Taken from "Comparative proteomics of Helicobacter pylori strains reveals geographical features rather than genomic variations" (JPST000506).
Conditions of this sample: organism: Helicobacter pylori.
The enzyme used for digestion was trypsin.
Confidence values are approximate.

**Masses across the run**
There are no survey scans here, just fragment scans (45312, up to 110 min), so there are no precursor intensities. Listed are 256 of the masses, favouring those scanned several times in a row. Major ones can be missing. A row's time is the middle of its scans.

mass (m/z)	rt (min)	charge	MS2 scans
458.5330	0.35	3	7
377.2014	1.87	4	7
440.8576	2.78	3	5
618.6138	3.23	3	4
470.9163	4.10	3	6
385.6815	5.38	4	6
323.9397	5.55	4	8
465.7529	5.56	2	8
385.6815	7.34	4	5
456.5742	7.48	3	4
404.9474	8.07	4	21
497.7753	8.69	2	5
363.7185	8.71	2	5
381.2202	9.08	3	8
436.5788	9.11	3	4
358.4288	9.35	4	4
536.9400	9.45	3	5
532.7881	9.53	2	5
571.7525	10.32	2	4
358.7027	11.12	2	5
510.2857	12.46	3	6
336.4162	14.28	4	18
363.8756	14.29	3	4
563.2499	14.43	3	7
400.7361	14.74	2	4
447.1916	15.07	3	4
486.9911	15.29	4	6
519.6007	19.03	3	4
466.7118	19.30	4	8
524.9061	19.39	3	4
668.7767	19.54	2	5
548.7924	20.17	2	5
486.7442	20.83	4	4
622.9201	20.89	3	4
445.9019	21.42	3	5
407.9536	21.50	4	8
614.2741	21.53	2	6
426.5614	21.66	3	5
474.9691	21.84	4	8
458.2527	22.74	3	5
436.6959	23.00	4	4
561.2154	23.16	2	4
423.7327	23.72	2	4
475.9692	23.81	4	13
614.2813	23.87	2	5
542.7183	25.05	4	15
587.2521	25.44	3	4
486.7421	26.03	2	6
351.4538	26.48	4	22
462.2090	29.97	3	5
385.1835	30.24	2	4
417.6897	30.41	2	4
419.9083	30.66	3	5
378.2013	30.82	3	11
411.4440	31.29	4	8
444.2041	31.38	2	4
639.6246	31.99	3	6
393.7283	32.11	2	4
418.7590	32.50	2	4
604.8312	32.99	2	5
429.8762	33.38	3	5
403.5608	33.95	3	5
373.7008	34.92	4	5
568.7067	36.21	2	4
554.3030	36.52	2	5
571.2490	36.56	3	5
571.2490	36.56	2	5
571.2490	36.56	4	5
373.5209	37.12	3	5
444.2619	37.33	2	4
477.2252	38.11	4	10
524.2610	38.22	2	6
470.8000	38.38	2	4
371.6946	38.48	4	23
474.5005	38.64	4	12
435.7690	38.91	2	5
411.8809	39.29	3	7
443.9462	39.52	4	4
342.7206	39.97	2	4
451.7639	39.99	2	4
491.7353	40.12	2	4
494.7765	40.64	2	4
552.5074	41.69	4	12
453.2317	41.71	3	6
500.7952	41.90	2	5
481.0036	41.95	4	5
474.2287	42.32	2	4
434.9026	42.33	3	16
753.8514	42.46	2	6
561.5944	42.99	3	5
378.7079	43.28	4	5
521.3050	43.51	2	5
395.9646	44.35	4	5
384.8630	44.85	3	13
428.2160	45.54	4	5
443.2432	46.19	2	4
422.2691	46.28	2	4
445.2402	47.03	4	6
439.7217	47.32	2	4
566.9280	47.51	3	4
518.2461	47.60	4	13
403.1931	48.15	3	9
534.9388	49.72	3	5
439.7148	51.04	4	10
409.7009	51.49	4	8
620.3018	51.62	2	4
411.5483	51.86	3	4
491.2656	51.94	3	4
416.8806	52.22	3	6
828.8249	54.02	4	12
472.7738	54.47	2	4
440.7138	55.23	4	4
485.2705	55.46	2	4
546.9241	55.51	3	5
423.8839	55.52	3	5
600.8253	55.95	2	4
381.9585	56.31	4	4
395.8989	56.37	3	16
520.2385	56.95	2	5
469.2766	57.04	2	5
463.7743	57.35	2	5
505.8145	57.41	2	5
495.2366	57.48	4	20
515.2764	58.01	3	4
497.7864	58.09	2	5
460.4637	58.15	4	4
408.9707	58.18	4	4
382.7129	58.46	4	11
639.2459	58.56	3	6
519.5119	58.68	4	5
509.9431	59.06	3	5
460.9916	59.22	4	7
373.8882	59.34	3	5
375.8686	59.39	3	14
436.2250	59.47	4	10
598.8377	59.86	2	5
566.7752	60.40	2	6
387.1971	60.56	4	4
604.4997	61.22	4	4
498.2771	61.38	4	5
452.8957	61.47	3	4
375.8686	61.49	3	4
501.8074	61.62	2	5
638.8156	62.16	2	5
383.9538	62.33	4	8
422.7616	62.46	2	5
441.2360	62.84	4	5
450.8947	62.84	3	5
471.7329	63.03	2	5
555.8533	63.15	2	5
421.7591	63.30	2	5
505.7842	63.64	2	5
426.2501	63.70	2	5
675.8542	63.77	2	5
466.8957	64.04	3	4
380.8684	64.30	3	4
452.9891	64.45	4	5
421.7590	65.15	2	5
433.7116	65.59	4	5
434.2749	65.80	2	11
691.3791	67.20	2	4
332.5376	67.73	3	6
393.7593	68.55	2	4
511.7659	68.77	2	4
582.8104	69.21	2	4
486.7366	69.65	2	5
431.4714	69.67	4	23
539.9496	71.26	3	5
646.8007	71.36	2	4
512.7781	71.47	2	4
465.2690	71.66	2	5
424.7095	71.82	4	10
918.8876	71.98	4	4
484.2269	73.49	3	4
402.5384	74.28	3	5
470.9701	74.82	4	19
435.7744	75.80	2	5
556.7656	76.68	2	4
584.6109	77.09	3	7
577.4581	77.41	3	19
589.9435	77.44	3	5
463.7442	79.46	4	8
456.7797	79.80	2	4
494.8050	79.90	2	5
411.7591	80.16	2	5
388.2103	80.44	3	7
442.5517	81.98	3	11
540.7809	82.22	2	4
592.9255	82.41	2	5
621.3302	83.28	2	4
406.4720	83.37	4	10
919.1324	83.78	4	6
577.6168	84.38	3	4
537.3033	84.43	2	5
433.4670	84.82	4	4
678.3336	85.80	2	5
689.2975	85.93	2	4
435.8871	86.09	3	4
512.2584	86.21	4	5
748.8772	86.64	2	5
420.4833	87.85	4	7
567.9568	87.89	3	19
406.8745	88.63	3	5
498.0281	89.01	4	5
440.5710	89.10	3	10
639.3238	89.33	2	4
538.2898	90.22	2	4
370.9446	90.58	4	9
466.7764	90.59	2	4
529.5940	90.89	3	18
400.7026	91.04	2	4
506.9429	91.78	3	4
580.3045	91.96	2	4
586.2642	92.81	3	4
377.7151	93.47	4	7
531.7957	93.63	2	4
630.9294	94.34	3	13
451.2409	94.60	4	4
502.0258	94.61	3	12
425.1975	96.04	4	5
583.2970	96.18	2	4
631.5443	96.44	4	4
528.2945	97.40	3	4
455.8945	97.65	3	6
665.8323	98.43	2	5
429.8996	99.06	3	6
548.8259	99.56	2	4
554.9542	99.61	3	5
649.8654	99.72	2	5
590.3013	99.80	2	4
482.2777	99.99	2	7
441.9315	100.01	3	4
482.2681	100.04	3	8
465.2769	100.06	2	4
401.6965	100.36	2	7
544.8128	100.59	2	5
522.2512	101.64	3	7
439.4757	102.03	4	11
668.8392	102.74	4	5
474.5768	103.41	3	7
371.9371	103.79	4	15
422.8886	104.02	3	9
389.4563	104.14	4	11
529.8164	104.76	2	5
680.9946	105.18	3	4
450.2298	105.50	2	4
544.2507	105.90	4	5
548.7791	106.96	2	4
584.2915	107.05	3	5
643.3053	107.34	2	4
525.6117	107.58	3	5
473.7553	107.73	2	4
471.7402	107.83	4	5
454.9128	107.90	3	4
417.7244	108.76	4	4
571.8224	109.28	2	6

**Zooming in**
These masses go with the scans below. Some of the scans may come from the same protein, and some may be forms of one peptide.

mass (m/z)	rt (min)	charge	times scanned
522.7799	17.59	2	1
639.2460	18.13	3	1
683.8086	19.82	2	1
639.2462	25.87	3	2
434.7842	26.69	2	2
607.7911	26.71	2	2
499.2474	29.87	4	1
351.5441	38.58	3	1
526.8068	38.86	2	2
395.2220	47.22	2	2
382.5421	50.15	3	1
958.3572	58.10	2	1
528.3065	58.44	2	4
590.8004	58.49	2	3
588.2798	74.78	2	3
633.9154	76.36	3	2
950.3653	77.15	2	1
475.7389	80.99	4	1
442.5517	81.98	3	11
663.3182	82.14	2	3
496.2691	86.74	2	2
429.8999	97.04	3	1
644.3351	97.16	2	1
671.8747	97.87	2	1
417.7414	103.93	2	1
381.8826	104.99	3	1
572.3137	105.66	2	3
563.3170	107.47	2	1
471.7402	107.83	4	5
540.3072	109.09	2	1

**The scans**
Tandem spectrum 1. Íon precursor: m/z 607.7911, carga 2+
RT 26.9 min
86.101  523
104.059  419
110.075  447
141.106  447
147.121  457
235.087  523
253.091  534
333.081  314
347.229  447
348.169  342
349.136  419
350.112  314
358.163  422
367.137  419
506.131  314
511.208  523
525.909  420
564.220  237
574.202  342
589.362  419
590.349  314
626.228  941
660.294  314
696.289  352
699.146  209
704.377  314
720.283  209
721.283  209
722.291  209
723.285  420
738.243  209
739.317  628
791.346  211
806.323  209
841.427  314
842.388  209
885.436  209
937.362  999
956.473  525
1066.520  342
Fragment annotation:
ion	m/z
y3 +SIK	347.229
y5 +LE	589.362
y6 +D	704.377
y7 +H	841.427
b4	511.208
b5 +D	626.228
b6 +L	739.317
y9-NH3	1066.520
b6-NH3	722.291
int. NHD	367.137
Shortlist: {"MQNHDLESIK": 0.98}

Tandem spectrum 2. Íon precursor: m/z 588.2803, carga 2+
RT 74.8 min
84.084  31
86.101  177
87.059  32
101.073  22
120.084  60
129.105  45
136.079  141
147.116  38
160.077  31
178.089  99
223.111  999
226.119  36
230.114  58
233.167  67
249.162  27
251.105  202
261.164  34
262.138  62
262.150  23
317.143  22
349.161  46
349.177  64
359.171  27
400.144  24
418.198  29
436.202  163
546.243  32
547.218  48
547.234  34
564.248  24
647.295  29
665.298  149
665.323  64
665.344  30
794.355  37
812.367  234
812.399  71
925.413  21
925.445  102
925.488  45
Fragment annotation:
ion	m/z
y2 +DK	262.138
y3 +S	349.177
y4 +S	436.202
y5 +Q	564.248
y6 +T	665.298
y7 +F	812.367
y8 +I	925.445
b2 +SY	251.105
y4-H2O	418.198
y5-H2O	546.243
y5-NH3	547.234
y6-H2O	647.295
y7-H2O	794.355
a2	223.111
int. TQ	230.114
int. TQS	317.143
imm. F	120.084
Shortlist: {"SYIFTQSSDK": 0.99}

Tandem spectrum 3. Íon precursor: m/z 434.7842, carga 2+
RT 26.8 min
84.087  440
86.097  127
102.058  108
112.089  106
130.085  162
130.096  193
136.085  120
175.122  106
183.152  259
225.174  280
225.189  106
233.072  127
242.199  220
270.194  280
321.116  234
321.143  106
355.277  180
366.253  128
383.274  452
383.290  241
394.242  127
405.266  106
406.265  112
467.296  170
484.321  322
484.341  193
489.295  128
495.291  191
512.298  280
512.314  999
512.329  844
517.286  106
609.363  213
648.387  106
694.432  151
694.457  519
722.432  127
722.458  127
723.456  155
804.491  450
Fragment annotation:
ion	m/z
b2 +RI	270.194
b3 +I	383.274
b4 +E	512.314
b5 +P	609.363
b6 +L	722.458
y1-NH3	130.085
y6-H2O	694.457
b3-NH3	366.253
b4-NH3	495.291
a2	242.199
a3	355.277
a4	484.321
imm. L/I	86.097
Shortlist: {"RIIEPLK": 0.80}

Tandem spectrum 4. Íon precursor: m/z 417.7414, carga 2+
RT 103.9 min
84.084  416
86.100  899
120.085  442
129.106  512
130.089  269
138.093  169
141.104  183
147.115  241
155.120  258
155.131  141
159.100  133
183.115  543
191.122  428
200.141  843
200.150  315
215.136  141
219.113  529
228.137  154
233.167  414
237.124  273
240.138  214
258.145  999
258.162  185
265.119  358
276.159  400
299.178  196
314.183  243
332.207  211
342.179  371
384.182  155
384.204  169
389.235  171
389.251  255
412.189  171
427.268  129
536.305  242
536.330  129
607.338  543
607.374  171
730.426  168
Fragment annotation:
ion	m/z
y1 +K	147.115
y2 +E	276.159
y3 +I	389.235
y4 +F	536.305
y5 +A	607.338
b2 +NL	228.137
y2-H2O	258.145
a2	200.141
Shortlist: {"NLAFIEK": 0.98}

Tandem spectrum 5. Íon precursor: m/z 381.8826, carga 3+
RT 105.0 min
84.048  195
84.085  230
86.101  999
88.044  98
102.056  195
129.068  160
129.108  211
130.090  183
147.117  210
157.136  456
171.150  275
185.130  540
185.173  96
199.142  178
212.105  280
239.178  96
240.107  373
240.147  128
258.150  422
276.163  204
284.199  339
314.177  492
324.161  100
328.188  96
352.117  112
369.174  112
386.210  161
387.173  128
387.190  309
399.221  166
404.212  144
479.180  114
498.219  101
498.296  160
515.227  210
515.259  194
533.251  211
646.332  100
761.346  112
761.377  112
Fragment annotation:
ion	m/z
y1 +K	147.117
y3 +QE	404.212
y4 +E	533.251
y5 +I	646.332
y6 +D	761.377
b2 +AI	185.130
b3 +V	284.199
b5 +VD	498.296
y2-H2O	258.150
y3-H2O	386.210
y3-NH3	387.190
y4-H2O	515.259
a2	157.136
int. VDI	328.188
imm. E	102.056
Shortlist: {"AIVVDIEQEK": 0.99}

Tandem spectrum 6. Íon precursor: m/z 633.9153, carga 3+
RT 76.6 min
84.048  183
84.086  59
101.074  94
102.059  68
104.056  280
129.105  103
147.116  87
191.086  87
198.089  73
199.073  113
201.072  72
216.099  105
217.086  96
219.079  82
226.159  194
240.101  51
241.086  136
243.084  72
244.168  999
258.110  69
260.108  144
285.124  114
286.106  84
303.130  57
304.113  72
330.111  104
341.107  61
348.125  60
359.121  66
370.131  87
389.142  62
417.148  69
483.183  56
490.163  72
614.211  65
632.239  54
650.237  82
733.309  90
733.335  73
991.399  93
Fragment annotation:
ion	m/z
y2 +PK	244.168
y6	733.309
y8 +EE	991.399
b2 +MS	219.079
b3 +E	348.125
b6 +SQS	650.237
b2-H2O	201.072
b3-H2O	330.111
b4-H2O	417.148
b6-H2O	632.239
a2	191.086
int. SQS	303.130
int. SES	304.113
int. QDD	359.121
int. MQDD	490.163
Shortlist: {"MSESQSMQEEMQDDPK": 0.90}

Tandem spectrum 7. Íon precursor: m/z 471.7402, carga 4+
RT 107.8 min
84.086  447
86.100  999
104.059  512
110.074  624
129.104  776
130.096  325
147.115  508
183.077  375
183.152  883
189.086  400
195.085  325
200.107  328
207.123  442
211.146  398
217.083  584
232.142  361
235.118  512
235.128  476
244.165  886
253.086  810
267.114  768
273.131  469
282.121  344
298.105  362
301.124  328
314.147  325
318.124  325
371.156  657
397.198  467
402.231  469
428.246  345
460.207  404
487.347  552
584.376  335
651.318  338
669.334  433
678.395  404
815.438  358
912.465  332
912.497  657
Fragment annotation:
ion	m/z
y1 +K	147.115
y2 +P	244.165
y4 +SA	402.231
y6 +YI	678.395
y7 +H	815.438
y8 +P	912.497
b2 +TD	217.083
b3 +T	318.124
a2	189.086
int. AQN	314.147
int. PHYISA	669.334
imm. H	110.074
Shortlist: {"TDTPIMAQNPHYISAPK": 0.99}

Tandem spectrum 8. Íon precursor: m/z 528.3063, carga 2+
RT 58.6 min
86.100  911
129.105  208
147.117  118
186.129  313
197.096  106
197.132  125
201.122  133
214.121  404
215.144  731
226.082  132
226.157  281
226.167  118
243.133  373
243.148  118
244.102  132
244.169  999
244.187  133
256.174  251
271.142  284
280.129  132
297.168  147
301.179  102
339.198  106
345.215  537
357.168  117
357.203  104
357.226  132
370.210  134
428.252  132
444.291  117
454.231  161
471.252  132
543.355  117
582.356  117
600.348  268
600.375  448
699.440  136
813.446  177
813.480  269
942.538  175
Fragment annotation:
ion	m/z
y2 +PK	244.169
y3 +T	345.215
y4 +V	444.291
y5 +V	543.355
y6 +G	600.375
y7 +V	699.440
y8 +N	813.480
y9 +E	942.538
b2 +LE	243.133
y2-H2O	226.157
y6-H2O	582.356
a2	215.144
int. NVG	271.142
int. NVGV	370.210
Shortlist: {"LENVGVVTPK": 0.99}

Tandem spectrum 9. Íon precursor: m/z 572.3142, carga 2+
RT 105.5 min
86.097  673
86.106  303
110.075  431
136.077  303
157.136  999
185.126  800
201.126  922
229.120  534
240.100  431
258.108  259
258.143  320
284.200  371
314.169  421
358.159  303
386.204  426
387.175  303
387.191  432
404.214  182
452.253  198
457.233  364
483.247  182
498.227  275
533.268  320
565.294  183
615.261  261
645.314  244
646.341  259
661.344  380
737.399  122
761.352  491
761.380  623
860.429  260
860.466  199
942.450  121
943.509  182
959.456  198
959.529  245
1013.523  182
The same neutral mass as scan 5, at another charge. Recurring here: that scan's b2, b3, y3, y5 and y6.
Fragment annotation:
ion	m/z
y3 +QEK	404.214
y5 +IE	646.341
y6 +D	761.380
y7 +V	860.429
b2 +AI	185.126
b3 +V	284.200
y2-H2O	258.143
y3-H2O	386.204
y3-NH3	387.191
a2	157.136
int. VVD	314.169
int. DIE	358.159
int. VDIE	457.233
imm. L/I	86.097
Shortlist: {"AIVVDIEQEK": 0.99}

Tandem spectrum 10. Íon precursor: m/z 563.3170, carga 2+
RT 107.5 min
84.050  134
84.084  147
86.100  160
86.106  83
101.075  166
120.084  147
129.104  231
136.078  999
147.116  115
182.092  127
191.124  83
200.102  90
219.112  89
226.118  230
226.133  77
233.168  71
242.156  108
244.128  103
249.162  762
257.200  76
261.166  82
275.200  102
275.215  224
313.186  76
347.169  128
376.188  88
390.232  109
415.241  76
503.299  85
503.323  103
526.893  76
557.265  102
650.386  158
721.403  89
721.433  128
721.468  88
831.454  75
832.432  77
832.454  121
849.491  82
Fragment annotation:
ion	m/z
y1 +K	147.116
y2 +K	275.215
y3 +D	390.232
y4 +L	503.323
y5 +F	650.386
y6 +A	721.433
y7 +Q	849.491
y1-H2O	129.104
y2-H2O	257.200
y7-NH3	832.454
a2	249.162
int. FLD	376.188
imm. L/I	86.100
imm. F	120.084
imm. Y	136.078
Shortlist: {"YLQAFLDKK": 0.99}

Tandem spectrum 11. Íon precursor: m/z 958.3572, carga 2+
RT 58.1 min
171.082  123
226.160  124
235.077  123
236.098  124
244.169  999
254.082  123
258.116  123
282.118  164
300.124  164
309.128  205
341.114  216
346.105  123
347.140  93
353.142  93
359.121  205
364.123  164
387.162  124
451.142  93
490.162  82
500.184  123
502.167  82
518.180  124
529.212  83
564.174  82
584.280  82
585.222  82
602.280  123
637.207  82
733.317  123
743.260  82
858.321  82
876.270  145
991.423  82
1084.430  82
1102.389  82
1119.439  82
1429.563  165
Fragment annotation:
ion	m/z
y2 +PK	244.169
y5 +QDD	602.280
y6 +M	733.317
y8 +EE	991.423
b2 +M(ox)S	235.077
b3 +E	364.123
b4 +S	451.142
y5-H2O	584.280
b3-CH4SO	300.124
b3-H2O	346.105
b10-CH4SO	1119.439
int. QSM	347.140
int. QDD	359.121
int. MQDD	490.162
Shortlist: {"M(ox)SESQSMQEEMQDDPK": 0.90}

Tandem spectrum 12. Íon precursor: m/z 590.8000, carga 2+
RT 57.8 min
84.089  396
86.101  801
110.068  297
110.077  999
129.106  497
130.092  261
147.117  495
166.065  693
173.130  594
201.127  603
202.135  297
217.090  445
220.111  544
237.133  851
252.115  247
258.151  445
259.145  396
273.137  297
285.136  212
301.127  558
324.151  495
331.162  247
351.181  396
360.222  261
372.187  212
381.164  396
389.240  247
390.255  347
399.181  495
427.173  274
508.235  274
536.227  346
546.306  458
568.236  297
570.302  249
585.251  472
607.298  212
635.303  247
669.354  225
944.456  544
Fragment annotation:
ion	m/z
y3 +NVK	360.222
y4 +W	546.306
y7 +NFH	944.456
b2 +VH	237.133
b3 +N	351.181
b5 +FH	635.303
Shortlist: {"VHNFHWNVK": 0.98}

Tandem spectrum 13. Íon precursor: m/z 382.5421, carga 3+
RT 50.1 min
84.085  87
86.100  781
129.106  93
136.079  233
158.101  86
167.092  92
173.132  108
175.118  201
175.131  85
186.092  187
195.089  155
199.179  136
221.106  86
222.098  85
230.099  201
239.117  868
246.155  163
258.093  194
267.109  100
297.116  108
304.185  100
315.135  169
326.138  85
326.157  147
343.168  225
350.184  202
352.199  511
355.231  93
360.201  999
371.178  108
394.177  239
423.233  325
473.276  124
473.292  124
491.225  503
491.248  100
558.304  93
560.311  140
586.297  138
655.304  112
Fragment annotation:
ion	m/z
y1 +R	175.118
y2 +A	246.155
y3 +N	360.201
y4 +I	473.276
y5 +S	560.311
b2 +TH	239.117
b3 +L	352.199
b4 +A	423.233
b5 +Y	586.297
y3-NH3	343.168
b2-H2O	221.106
a5	558.304
Shortlist: {"THLAYSINAR": 0.99}

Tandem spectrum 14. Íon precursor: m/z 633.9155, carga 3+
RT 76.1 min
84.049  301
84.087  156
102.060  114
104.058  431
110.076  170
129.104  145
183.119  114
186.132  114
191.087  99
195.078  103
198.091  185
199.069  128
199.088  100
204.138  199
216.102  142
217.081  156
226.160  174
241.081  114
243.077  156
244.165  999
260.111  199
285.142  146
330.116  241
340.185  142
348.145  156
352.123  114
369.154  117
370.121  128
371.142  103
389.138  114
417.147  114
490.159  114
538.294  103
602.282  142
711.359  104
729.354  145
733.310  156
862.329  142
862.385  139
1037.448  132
Against scan 11, this peptide measures about 15.98 Da lighter. Recurring here: scan 11's y2, y5 and y6.
Fragment annotation:
ion	m/z
y2 +PK	244.165
y5 +QDD	602.282
y6 +M	733.310
y1-H2O	129.104
b3-H2O	330.116
b4-H2O	417.147
a2	191.087
int. MQDD	490.159
Shortlist: {"MSESQSMQEEMQDDPK": 0.60}

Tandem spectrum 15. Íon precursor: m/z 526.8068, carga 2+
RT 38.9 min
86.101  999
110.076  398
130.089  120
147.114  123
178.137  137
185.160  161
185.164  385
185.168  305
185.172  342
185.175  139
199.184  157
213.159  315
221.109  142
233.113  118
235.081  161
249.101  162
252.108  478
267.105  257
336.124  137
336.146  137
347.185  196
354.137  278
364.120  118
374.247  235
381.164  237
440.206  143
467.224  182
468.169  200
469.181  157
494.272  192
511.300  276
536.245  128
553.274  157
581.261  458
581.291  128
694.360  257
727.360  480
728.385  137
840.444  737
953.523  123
Fragment annotation:
ion	m/z
y1 +K	147.114
y3 +NI	374.247
y4 +H	511.300
y6 +SE	727.360
y7 +L	840.444
y8 +L	953.523
b2 +VL	213.159
y4-NH3	494.272
a2	185.164
int. LSEH	467.224
Shortlist: {"VLLSEHNIK": 0.99}

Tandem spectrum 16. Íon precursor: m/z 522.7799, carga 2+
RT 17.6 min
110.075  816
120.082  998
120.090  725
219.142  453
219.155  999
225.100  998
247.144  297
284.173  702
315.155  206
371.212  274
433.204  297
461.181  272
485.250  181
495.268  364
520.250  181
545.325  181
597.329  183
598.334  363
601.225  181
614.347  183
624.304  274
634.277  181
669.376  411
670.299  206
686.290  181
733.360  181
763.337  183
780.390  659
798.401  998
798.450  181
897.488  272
Fragment annotation:
ion	m/z
y2 +HK	284.173
y3 +S	371.212
y4 +N	485.250
y5 +L	598.334
y6 +A	669.376
y7 +E	798.401
y8 +V	897.488
b2 +FV	247.144
y7-H2O	780.390
a2	219.155
imm. H	110.075
imm. F	120.082
Shortlist: {"FVEALNSHK": 0.99}

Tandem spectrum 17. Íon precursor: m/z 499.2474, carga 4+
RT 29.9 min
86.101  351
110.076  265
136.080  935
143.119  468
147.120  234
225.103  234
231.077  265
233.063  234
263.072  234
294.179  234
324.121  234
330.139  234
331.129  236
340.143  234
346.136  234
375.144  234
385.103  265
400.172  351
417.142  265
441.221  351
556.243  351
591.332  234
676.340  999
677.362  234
Fragment annotation: no ion series assigned
Shortlist: unknown

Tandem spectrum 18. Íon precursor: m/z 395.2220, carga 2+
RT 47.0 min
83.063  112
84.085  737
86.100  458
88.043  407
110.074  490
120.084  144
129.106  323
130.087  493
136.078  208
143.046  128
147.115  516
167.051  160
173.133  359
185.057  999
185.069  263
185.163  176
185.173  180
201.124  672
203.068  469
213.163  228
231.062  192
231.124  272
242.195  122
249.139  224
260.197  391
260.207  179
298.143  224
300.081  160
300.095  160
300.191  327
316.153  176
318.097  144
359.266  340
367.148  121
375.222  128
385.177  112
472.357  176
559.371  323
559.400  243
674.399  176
Fragment annotation:
ion	m/z
y1 +K	147.115
y2 +I	260.197
y3 +V	359.266
y4 +L	472.357
y5 +S	559.371
y6 +D	674.399
b2 +DD	231.062
b3 +S	318.097
y1-NH3	130.087
b3-H2O	300.081
a2	203.068
int. DSL-H2O	298.143
int. SLV	300.191
int. DSL	316.153
Shortlist: {"DDSLVIK": 0.99}

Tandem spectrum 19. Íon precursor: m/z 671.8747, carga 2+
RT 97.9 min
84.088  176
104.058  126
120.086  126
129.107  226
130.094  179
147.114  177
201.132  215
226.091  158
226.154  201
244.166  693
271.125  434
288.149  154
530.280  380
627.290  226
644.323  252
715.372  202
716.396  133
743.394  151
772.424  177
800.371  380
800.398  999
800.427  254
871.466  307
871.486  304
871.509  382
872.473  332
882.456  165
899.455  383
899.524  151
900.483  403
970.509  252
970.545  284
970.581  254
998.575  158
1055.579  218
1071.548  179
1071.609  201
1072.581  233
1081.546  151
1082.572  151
Fragment annotation:
ion	m/z
y1 +K	147.114
y2 +P	244.166
b2 +MR	288.149
b4 +LE	530.280
b5 +N	644.323
b6 +V	743.394
b7 +G	800.398
y2-H2O	226.154
b2-NH3	271.125
b5-NH3	627.290
b8-NH3	882.456
b10-NH3	1082.572
Shortlist: {"MRLENVGVVTPK": 0.99}

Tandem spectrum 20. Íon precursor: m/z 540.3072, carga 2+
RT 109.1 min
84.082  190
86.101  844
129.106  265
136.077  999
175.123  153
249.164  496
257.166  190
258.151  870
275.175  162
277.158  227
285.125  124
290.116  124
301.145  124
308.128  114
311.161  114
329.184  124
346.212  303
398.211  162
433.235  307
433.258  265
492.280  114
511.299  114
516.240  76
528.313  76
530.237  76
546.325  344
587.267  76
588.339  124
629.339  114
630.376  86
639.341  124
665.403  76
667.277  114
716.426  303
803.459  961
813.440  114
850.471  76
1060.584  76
Fragment annotation:
ion	m/z
y2 +QK	275.175
y3 +A	346.212
y4 +S	433.235
y5 +L	546.325
y7 +GL	716.426
y8 +S	803.459
b2 +LY	277.158
y3-NH3	329.184
y5-H2O	528.313
a2	249.164
imm. K-NH3	84.082
imm. Y	136.077
Shortlist: {"LYSGLLSAQK": 0.99}

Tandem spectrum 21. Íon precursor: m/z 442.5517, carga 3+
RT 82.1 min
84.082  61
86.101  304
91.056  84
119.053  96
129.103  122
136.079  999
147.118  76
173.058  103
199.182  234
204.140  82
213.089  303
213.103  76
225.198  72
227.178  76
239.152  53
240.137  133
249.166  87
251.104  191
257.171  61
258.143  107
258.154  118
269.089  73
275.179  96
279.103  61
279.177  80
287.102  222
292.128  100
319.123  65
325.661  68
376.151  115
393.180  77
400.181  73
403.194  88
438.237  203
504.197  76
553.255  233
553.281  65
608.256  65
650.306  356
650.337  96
Fragment annotation:
ion	m/z
y3 +YQK	438.237
y4 +D	553.255
y5 +P	650.306
y5^2+	325.661
b2 +LI	227.178
y1-H2O	129.103
y2-NH3	258.143
a2	199.182
int. YPD	376.151
int. IDGN	400.181
Shortlist: {"LIDGNYPDYQK": 0.90}

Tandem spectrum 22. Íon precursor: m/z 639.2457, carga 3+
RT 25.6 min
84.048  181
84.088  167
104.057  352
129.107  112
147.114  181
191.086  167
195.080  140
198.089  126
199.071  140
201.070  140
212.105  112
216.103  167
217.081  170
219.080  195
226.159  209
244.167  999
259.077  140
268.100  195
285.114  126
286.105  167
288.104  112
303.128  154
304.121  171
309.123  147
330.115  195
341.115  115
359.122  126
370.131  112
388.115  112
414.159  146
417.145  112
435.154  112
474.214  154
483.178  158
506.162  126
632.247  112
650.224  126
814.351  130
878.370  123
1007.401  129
Relative to scan 6, this peptide measures about 15.99 Da heavier. Shared peaks include that scan's b2 and y2. Moved by the same mass: that scan's y8 to 1007.401.
Fragment annotation:
ion	m/z
y1 +K	147.114
y2 +P	244.167
y4 +DD	474.214
y7 +EM(ox)Q	878.370
y8 +E	1007.401
b2 +MS	219.080
b4 +ES	435.154
b2-H2O	201.070
b3-H2O	330.115
b4-H2O	417.145
a2	191.086
int. QDD	359.122
Shortlist: {"MSESQSMQEEM(ox)QDDPK": 0.90}

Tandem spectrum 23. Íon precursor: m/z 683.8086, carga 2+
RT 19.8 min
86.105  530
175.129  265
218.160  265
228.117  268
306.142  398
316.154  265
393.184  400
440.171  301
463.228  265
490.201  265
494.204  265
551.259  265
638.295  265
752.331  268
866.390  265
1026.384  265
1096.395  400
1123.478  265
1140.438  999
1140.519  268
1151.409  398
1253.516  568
Fragment annotation:
ion	m/z
y3 +SMR	393.184
y5 +GT	551.259
y6 +S	638.295
y7 +N	752.331
y8 +N	866.390
y9 +C(cam)	1026.384
y10 +N	1140.438
y11 +L	1253.516
Shortlist: {"ILNC(cam)NNSGTSMR": 0.99}

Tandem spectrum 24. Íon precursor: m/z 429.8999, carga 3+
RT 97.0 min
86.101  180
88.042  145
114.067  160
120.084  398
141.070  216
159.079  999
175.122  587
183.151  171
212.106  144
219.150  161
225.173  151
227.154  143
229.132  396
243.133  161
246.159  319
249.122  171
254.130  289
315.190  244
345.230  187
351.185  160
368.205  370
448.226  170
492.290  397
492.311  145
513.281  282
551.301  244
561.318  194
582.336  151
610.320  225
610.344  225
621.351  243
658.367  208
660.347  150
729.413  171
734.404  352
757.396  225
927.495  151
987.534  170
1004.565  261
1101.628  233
Fragment annotation:
ion	m/z
y1 +R	175.122
y2 +A	246.159
y3 +V	345.230
y4 +F	492.290
y5 +E	621.351
y8 +NRL	1004.565
y9 +P	1101.628
y9^2+	551.301
y2-NH3	229.132
y8-NH3	987.534
a2	159.079
int. PNR	368.205
int. NRLE	513.281
imm. F	120.084
Shortlist: {"DAPNRLEFVAR": 0.95}

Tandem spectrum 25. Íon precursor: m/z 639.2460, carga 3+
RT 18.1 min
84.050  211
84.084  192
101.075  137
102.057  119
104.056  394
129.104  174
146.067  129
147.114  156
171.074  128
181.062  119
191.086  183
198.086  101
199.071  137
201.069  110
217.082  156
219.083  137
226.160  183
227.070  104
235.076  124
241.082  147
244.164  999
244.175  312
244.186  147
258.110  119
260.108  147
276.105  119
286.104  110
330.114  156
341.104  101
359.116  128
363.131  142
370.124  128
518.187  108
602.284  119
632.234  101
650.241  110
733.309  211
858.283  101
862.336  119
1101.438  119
Same precursor as scan 22, but 7 min earlier. A modification may sit on another residue here, which would move the fragments between the two sites. The peaks in common include scan 22's b2, y1 and y2.
Fragment annotation:
ion	m/z
y1 +K	147.114
y2 +P	244.164
y5 +QDD	602.284
y6 +M	733.309
b2 +MS	219.083
b6	650.241
y9-H2O	1101.438
b2-H2O	201.069
b3-H2O	330.114
b6-H2O	632.234
a2	191.086
int. QSM(ox)	363.131
Shortlist: {"MSESQSM(ox)QEEMQDDPK": 0.75, "MSESQSMQEEM(ox)QDDPK": 0.10}
These differ only in where the modification sits.

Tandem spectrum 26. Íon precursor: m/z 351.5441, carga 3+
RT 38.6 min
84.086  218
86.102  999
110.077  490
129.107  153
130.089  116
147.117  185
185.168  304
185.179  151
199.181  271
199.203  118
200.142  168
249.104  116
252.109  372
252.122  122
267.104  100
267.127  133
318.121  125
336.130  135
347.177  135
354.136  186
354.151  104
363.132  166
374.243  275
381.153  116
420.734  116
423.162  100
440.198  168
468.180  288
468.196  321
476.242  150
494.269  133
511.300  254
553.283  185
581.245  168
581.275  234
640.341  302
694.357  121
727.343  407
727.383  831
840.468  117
Same neutral mass as scan 15, at another charge and at about the same time. The peaks in common include scan 15's y1, y3 and y4.
Fragment annotation:
ion	m/z
y1 +K	147.117
y3 +NI	374.243
y4 +H	511.300
y5 +E	640.341
y6 +S	727.383
y7 +L	840.468
y7^2+	420.734
y1-NH3	130.089
y4-NH3	494.269
a2	185.168
int. EHN	381.153
Shortlist: {"VLLSEHNIK": 0.99}

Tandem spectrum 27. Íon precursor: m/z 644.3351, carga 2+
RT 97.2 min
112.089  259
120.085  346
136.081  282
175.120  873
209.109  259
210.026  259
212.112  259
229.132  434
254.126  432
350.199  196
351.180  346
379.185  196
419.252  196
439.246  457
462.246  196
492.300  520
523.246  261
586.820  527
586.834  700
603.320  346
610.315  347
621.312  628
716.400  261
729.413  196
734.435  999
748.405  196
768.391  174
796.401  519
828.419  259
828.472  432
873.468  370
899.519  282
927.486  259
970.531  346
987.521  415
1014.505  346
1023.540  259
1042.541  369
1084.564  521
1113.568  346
Fragment annotation:
ion	m/z
y1 +R	175.120
y4 +FVA	492.300
y10^2+	586.834
b7	796.401
b9 +FV	1042.541
b10 +A	1113.568
y2-NH3	229.132
int. APNR	439.246
imm. R-NH3	112.089
Shortlist: {"DAPNRLEFVAR": 0.90}

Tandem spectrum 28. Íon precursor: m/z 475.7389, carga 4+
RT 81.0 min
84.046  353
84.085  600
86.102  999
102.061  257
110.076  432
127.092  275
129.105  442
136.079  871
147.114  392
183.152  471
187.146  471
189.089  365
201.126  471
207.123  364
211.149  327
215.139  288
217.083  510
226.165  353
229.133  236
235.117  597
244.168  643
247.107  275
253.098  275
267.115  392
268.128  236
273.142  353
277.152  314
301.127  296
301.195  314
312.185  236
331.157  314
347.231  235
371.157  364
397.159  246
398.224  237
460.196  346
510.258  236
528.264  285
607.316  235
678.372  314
Relative to scan 7, this peptide measures about 15.99 Da heavier. Shared peaks include scan 7's b2, y1 and y2.
Fragment annotation:
ion	m/z
y1 +K	147.114
y2 +P	244.168
y6	678.372
b2 +TD	217.083
b5 +TPI	528.264
b5-H2O	510.258
a2	189.089
imm. Q-NH3	84.046
imm. Y	136.079
Shortlist: {"TDTPIM(ox)AQNPHYISAPK": 0.90}

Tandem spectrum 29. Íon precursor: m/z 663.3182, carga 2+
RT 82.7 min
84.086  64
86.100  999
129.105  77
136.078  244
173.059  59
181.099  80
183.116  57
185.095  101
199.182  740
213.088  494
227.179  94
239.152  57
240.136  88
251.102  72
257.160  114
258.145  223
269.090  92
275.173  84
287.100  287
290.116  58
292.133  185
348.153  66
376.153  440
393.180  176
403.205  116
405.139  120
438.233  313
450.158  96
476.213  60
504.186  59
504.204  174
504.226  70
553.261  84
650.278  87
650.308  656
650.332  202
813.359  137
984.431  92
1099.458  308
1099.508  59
Same neutral mass as scan 21, in a different charge state. Recurring here: scan 21's b2, y3, y4 and y5.
Fragment annotation:
ion	m/z
y2 +QK	275.173
y3 +Y	438.233
y4 +D	553.261
y5 +P	650.308
y8 +GNY	984.431
y9 +D	1099.458
b2 +LI	227.179
y2-H2O	257.160
y2-NH3	258.145
a2	199.182
int. DGN	287.100
int. DGNY	450.158
int. PDYQ	504.204
imm. Y	136.078
Shortlist: {"LIDGNYPDYQK": 0.99}

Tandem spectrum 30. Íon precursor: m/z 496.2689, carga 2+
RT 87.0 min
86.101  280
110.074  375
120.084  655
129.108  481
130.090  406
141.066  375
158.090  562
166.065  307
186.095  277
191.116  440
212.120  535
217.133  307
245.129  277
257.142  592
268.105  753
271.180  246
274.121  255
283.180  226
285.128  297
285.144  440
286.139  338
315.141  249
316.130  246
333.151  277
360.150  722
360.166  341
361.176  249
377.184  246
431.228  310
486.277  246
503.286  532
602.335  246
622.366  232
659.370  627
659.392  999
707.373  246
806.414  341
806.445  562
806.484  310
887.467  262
Fragment annotation:
ion	m/z
y5	503.286
y7 +GV	659.392
y8 +F	806.445
b3 +NAF	333.151
y2-NH3	271.180
b3-H2O	315.141
b3-NH3	316.130
a2	158.090
imm. F	120.084
Shortlist: {"NAFGVGGTIR": 0.90}

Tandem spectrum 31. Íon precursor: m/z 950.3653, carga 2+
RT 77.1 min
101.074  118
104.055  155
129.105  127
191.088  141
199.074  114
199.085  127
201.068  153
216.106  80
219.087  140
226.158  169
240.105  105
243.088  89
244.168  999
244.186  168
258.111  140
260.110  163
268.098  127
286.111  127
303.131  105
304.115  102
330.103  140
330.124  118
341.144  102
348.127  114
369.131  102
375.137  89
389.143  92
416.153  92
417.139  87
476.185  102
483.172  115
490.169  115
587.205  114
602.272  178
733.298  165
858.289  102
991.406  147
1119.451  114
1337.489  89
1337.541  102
The same neutral mass as scan 6, at another charge. Shared peaks include that scan's b3, y2 and y8.
Fragment annotation:
ion	m/z
y2 +PK	244.168
y5 +QDD	602.272
y8 +EEM	991.406
y9 +Q	1119.451
y11 +SM	1337.541
y12^2+ +Q	733.298
b3 +MSE	348.127
y2-H2O	226.158
b2-H2O	201.068
b4-H2O	417.139
a2	191.088
int. QE	258.111
int. SQS	303.131
int. SES	304.115
int. SMQE	476.185
imm. M	104.055
Shortlist: {"MSESQSMQEEMQDDPK": 0.90}

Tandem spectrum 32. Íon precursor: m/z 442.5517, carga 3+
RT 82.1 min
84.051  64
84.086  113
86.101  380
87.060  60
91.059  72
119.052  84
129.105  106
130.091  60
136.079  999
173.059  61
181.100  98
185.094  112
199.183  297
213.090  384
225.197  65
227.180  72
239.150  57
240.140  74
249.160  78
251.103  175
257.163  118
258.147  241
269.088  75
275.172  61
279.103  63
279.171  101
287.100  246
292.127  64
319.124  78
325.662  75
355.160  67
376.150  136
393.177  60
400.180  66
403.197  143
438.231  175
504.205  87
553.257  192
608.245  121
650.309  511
Same precursor as scan 21 and at about the same time. The peaks in common include that scan's y3, y4, y5 and y5^2+.
Fragment annotation:
ion	m/z
y2 +QK	275.172
y3 +Y	438.231
y4 +D	553.257
y5 +P	650.309
y5^2+	325.662
int. YPD	376.150
int. IDGN	400.180
int. PDYQ	504.205
Shortlist: {"LIDGNYPDYQK": 0.90}

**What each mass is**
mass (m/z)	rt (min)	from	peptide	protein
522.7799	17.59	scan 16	FVEALNSHK	nadC
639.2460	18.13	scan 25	MSESQSM(ox)QEEMQDDPK (site uncertain)	DUF417 domain-containing protein (A0A438PWU0)
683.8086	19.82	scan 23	ILNC(cam)NNSGTSMR	aroA
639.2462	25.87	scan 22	MSESQSMQEEM(ox)QDDPK	DUF417 domain-containing protein (A0A438PWU0)
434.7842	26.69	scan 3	RIIEPLK (uncertain)	aroA, if the peptide is right
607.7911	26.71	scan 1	MQNHDLESIK	Peptidyl-prolyl cis-trans isomerase (A0A439CBQ8)
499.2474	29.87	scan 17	unassigned	-
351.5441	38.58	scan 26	VLLSEHNIK	thyX
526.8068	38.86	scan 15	VLLSEHNIK	thyX
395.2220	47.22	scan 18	DDSLVIK	dnaN
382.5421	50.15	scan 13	THLAYSINAR	thyX
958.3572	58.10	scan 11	M(ox)SESQSMQEEMQDDPK	DUF417 domain-containing protein (A0A438PWU0)
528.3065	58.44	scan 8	LENVGVVTPK	nuoD
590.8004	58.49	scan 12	VHNFHWNVK	dps
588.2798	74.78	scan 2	SYIFTQSSDK	a variant or close relative of dnaN
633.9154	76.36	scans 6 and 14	MSESQSMQEEMQDDPK	DUF417 domain-containing protein (A0A438PWU0)
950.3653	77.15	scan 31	MSESQSMQEEMQDDPK	DUF417 domain-containing protein (A0A438PWU0)
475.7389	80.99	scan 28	TDTPIM(ox)AQNPHYISAPK	nuoD
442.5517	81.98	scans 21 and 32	LIDGNYPDYQK	dnaN
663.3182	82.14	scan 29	LIDGNYPDYQK	dnaN
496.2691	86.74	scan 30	NAFGVGGTIR	Guanosine polyphosphate pyrophosphohydrolase (A0A1Q9JB85)
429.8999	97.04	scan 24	DAPNRLEFVAR	Guanosine polyphosphate pyrophosphohydrolase (A0A1Q9JB85)
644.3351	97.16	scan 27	DAPNRLEFVAR	Guanosine polyphosphate pyrophosphohydrolase (A0A1Q9JB85)
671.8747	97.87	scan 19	MRLENVGVVTPK	nuoD
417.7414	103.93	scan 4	NLAFIEK	Guanosine polyphosphate pyrophosphohydrolase (A0A1Q9JB85)
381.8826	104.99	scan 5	AIVVDIEQEK	Chromosome partitioning protein ParB (A0ABD6QZ00)
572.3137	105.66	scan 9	AIVVDIEQEK	Chromosome partitioning protein ParB (A0ABD6QZ00)
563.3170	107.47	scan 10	YLQAFLDKK	dnaN
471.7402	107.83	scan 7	TDTPIMAQNPHYISAPK	nuoD
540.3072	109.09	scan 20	LYSGLLSAQK	aroA

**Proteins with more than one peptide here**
- Scans 2, 10, 18, 21, 29 and 32: 4 peptides of Beta sliding clamp (dnaN, Q9ZLX4) or of its close relatives.
- Scans 4, 24, 27 and 30: 3 peptides of Guanosine polyphosphate pyrophosphohydrolase (BIZ48_00800, A0A1Q9JB85). These scans cover residues 88-98, 196-205 and 232-238 of its 484 residues.
- Scans 7, 8, 19 and 28: 3 peptides of NADH-quinone oxidoreductase subunit D (nuoD, Q9ZJW4). These scans cover residues 214-225 and 298-314 of its 409 residues.
- Scans 13, 15 and 26: 2 peptides of Flavin-dependent thymidylate synthase (thyX, A0A7K1NZK2). These scans cover residues 157-165 and 179-188 of its 231 residues.
- Scans 20 and 23: 2 peptides of 3-phosphoshikimate 1-carboxyvinyltransferase (aroA, A0AAE7P5K7). These scans cover residues 75-96 of its 429 residues. Scan 3 may belong here too.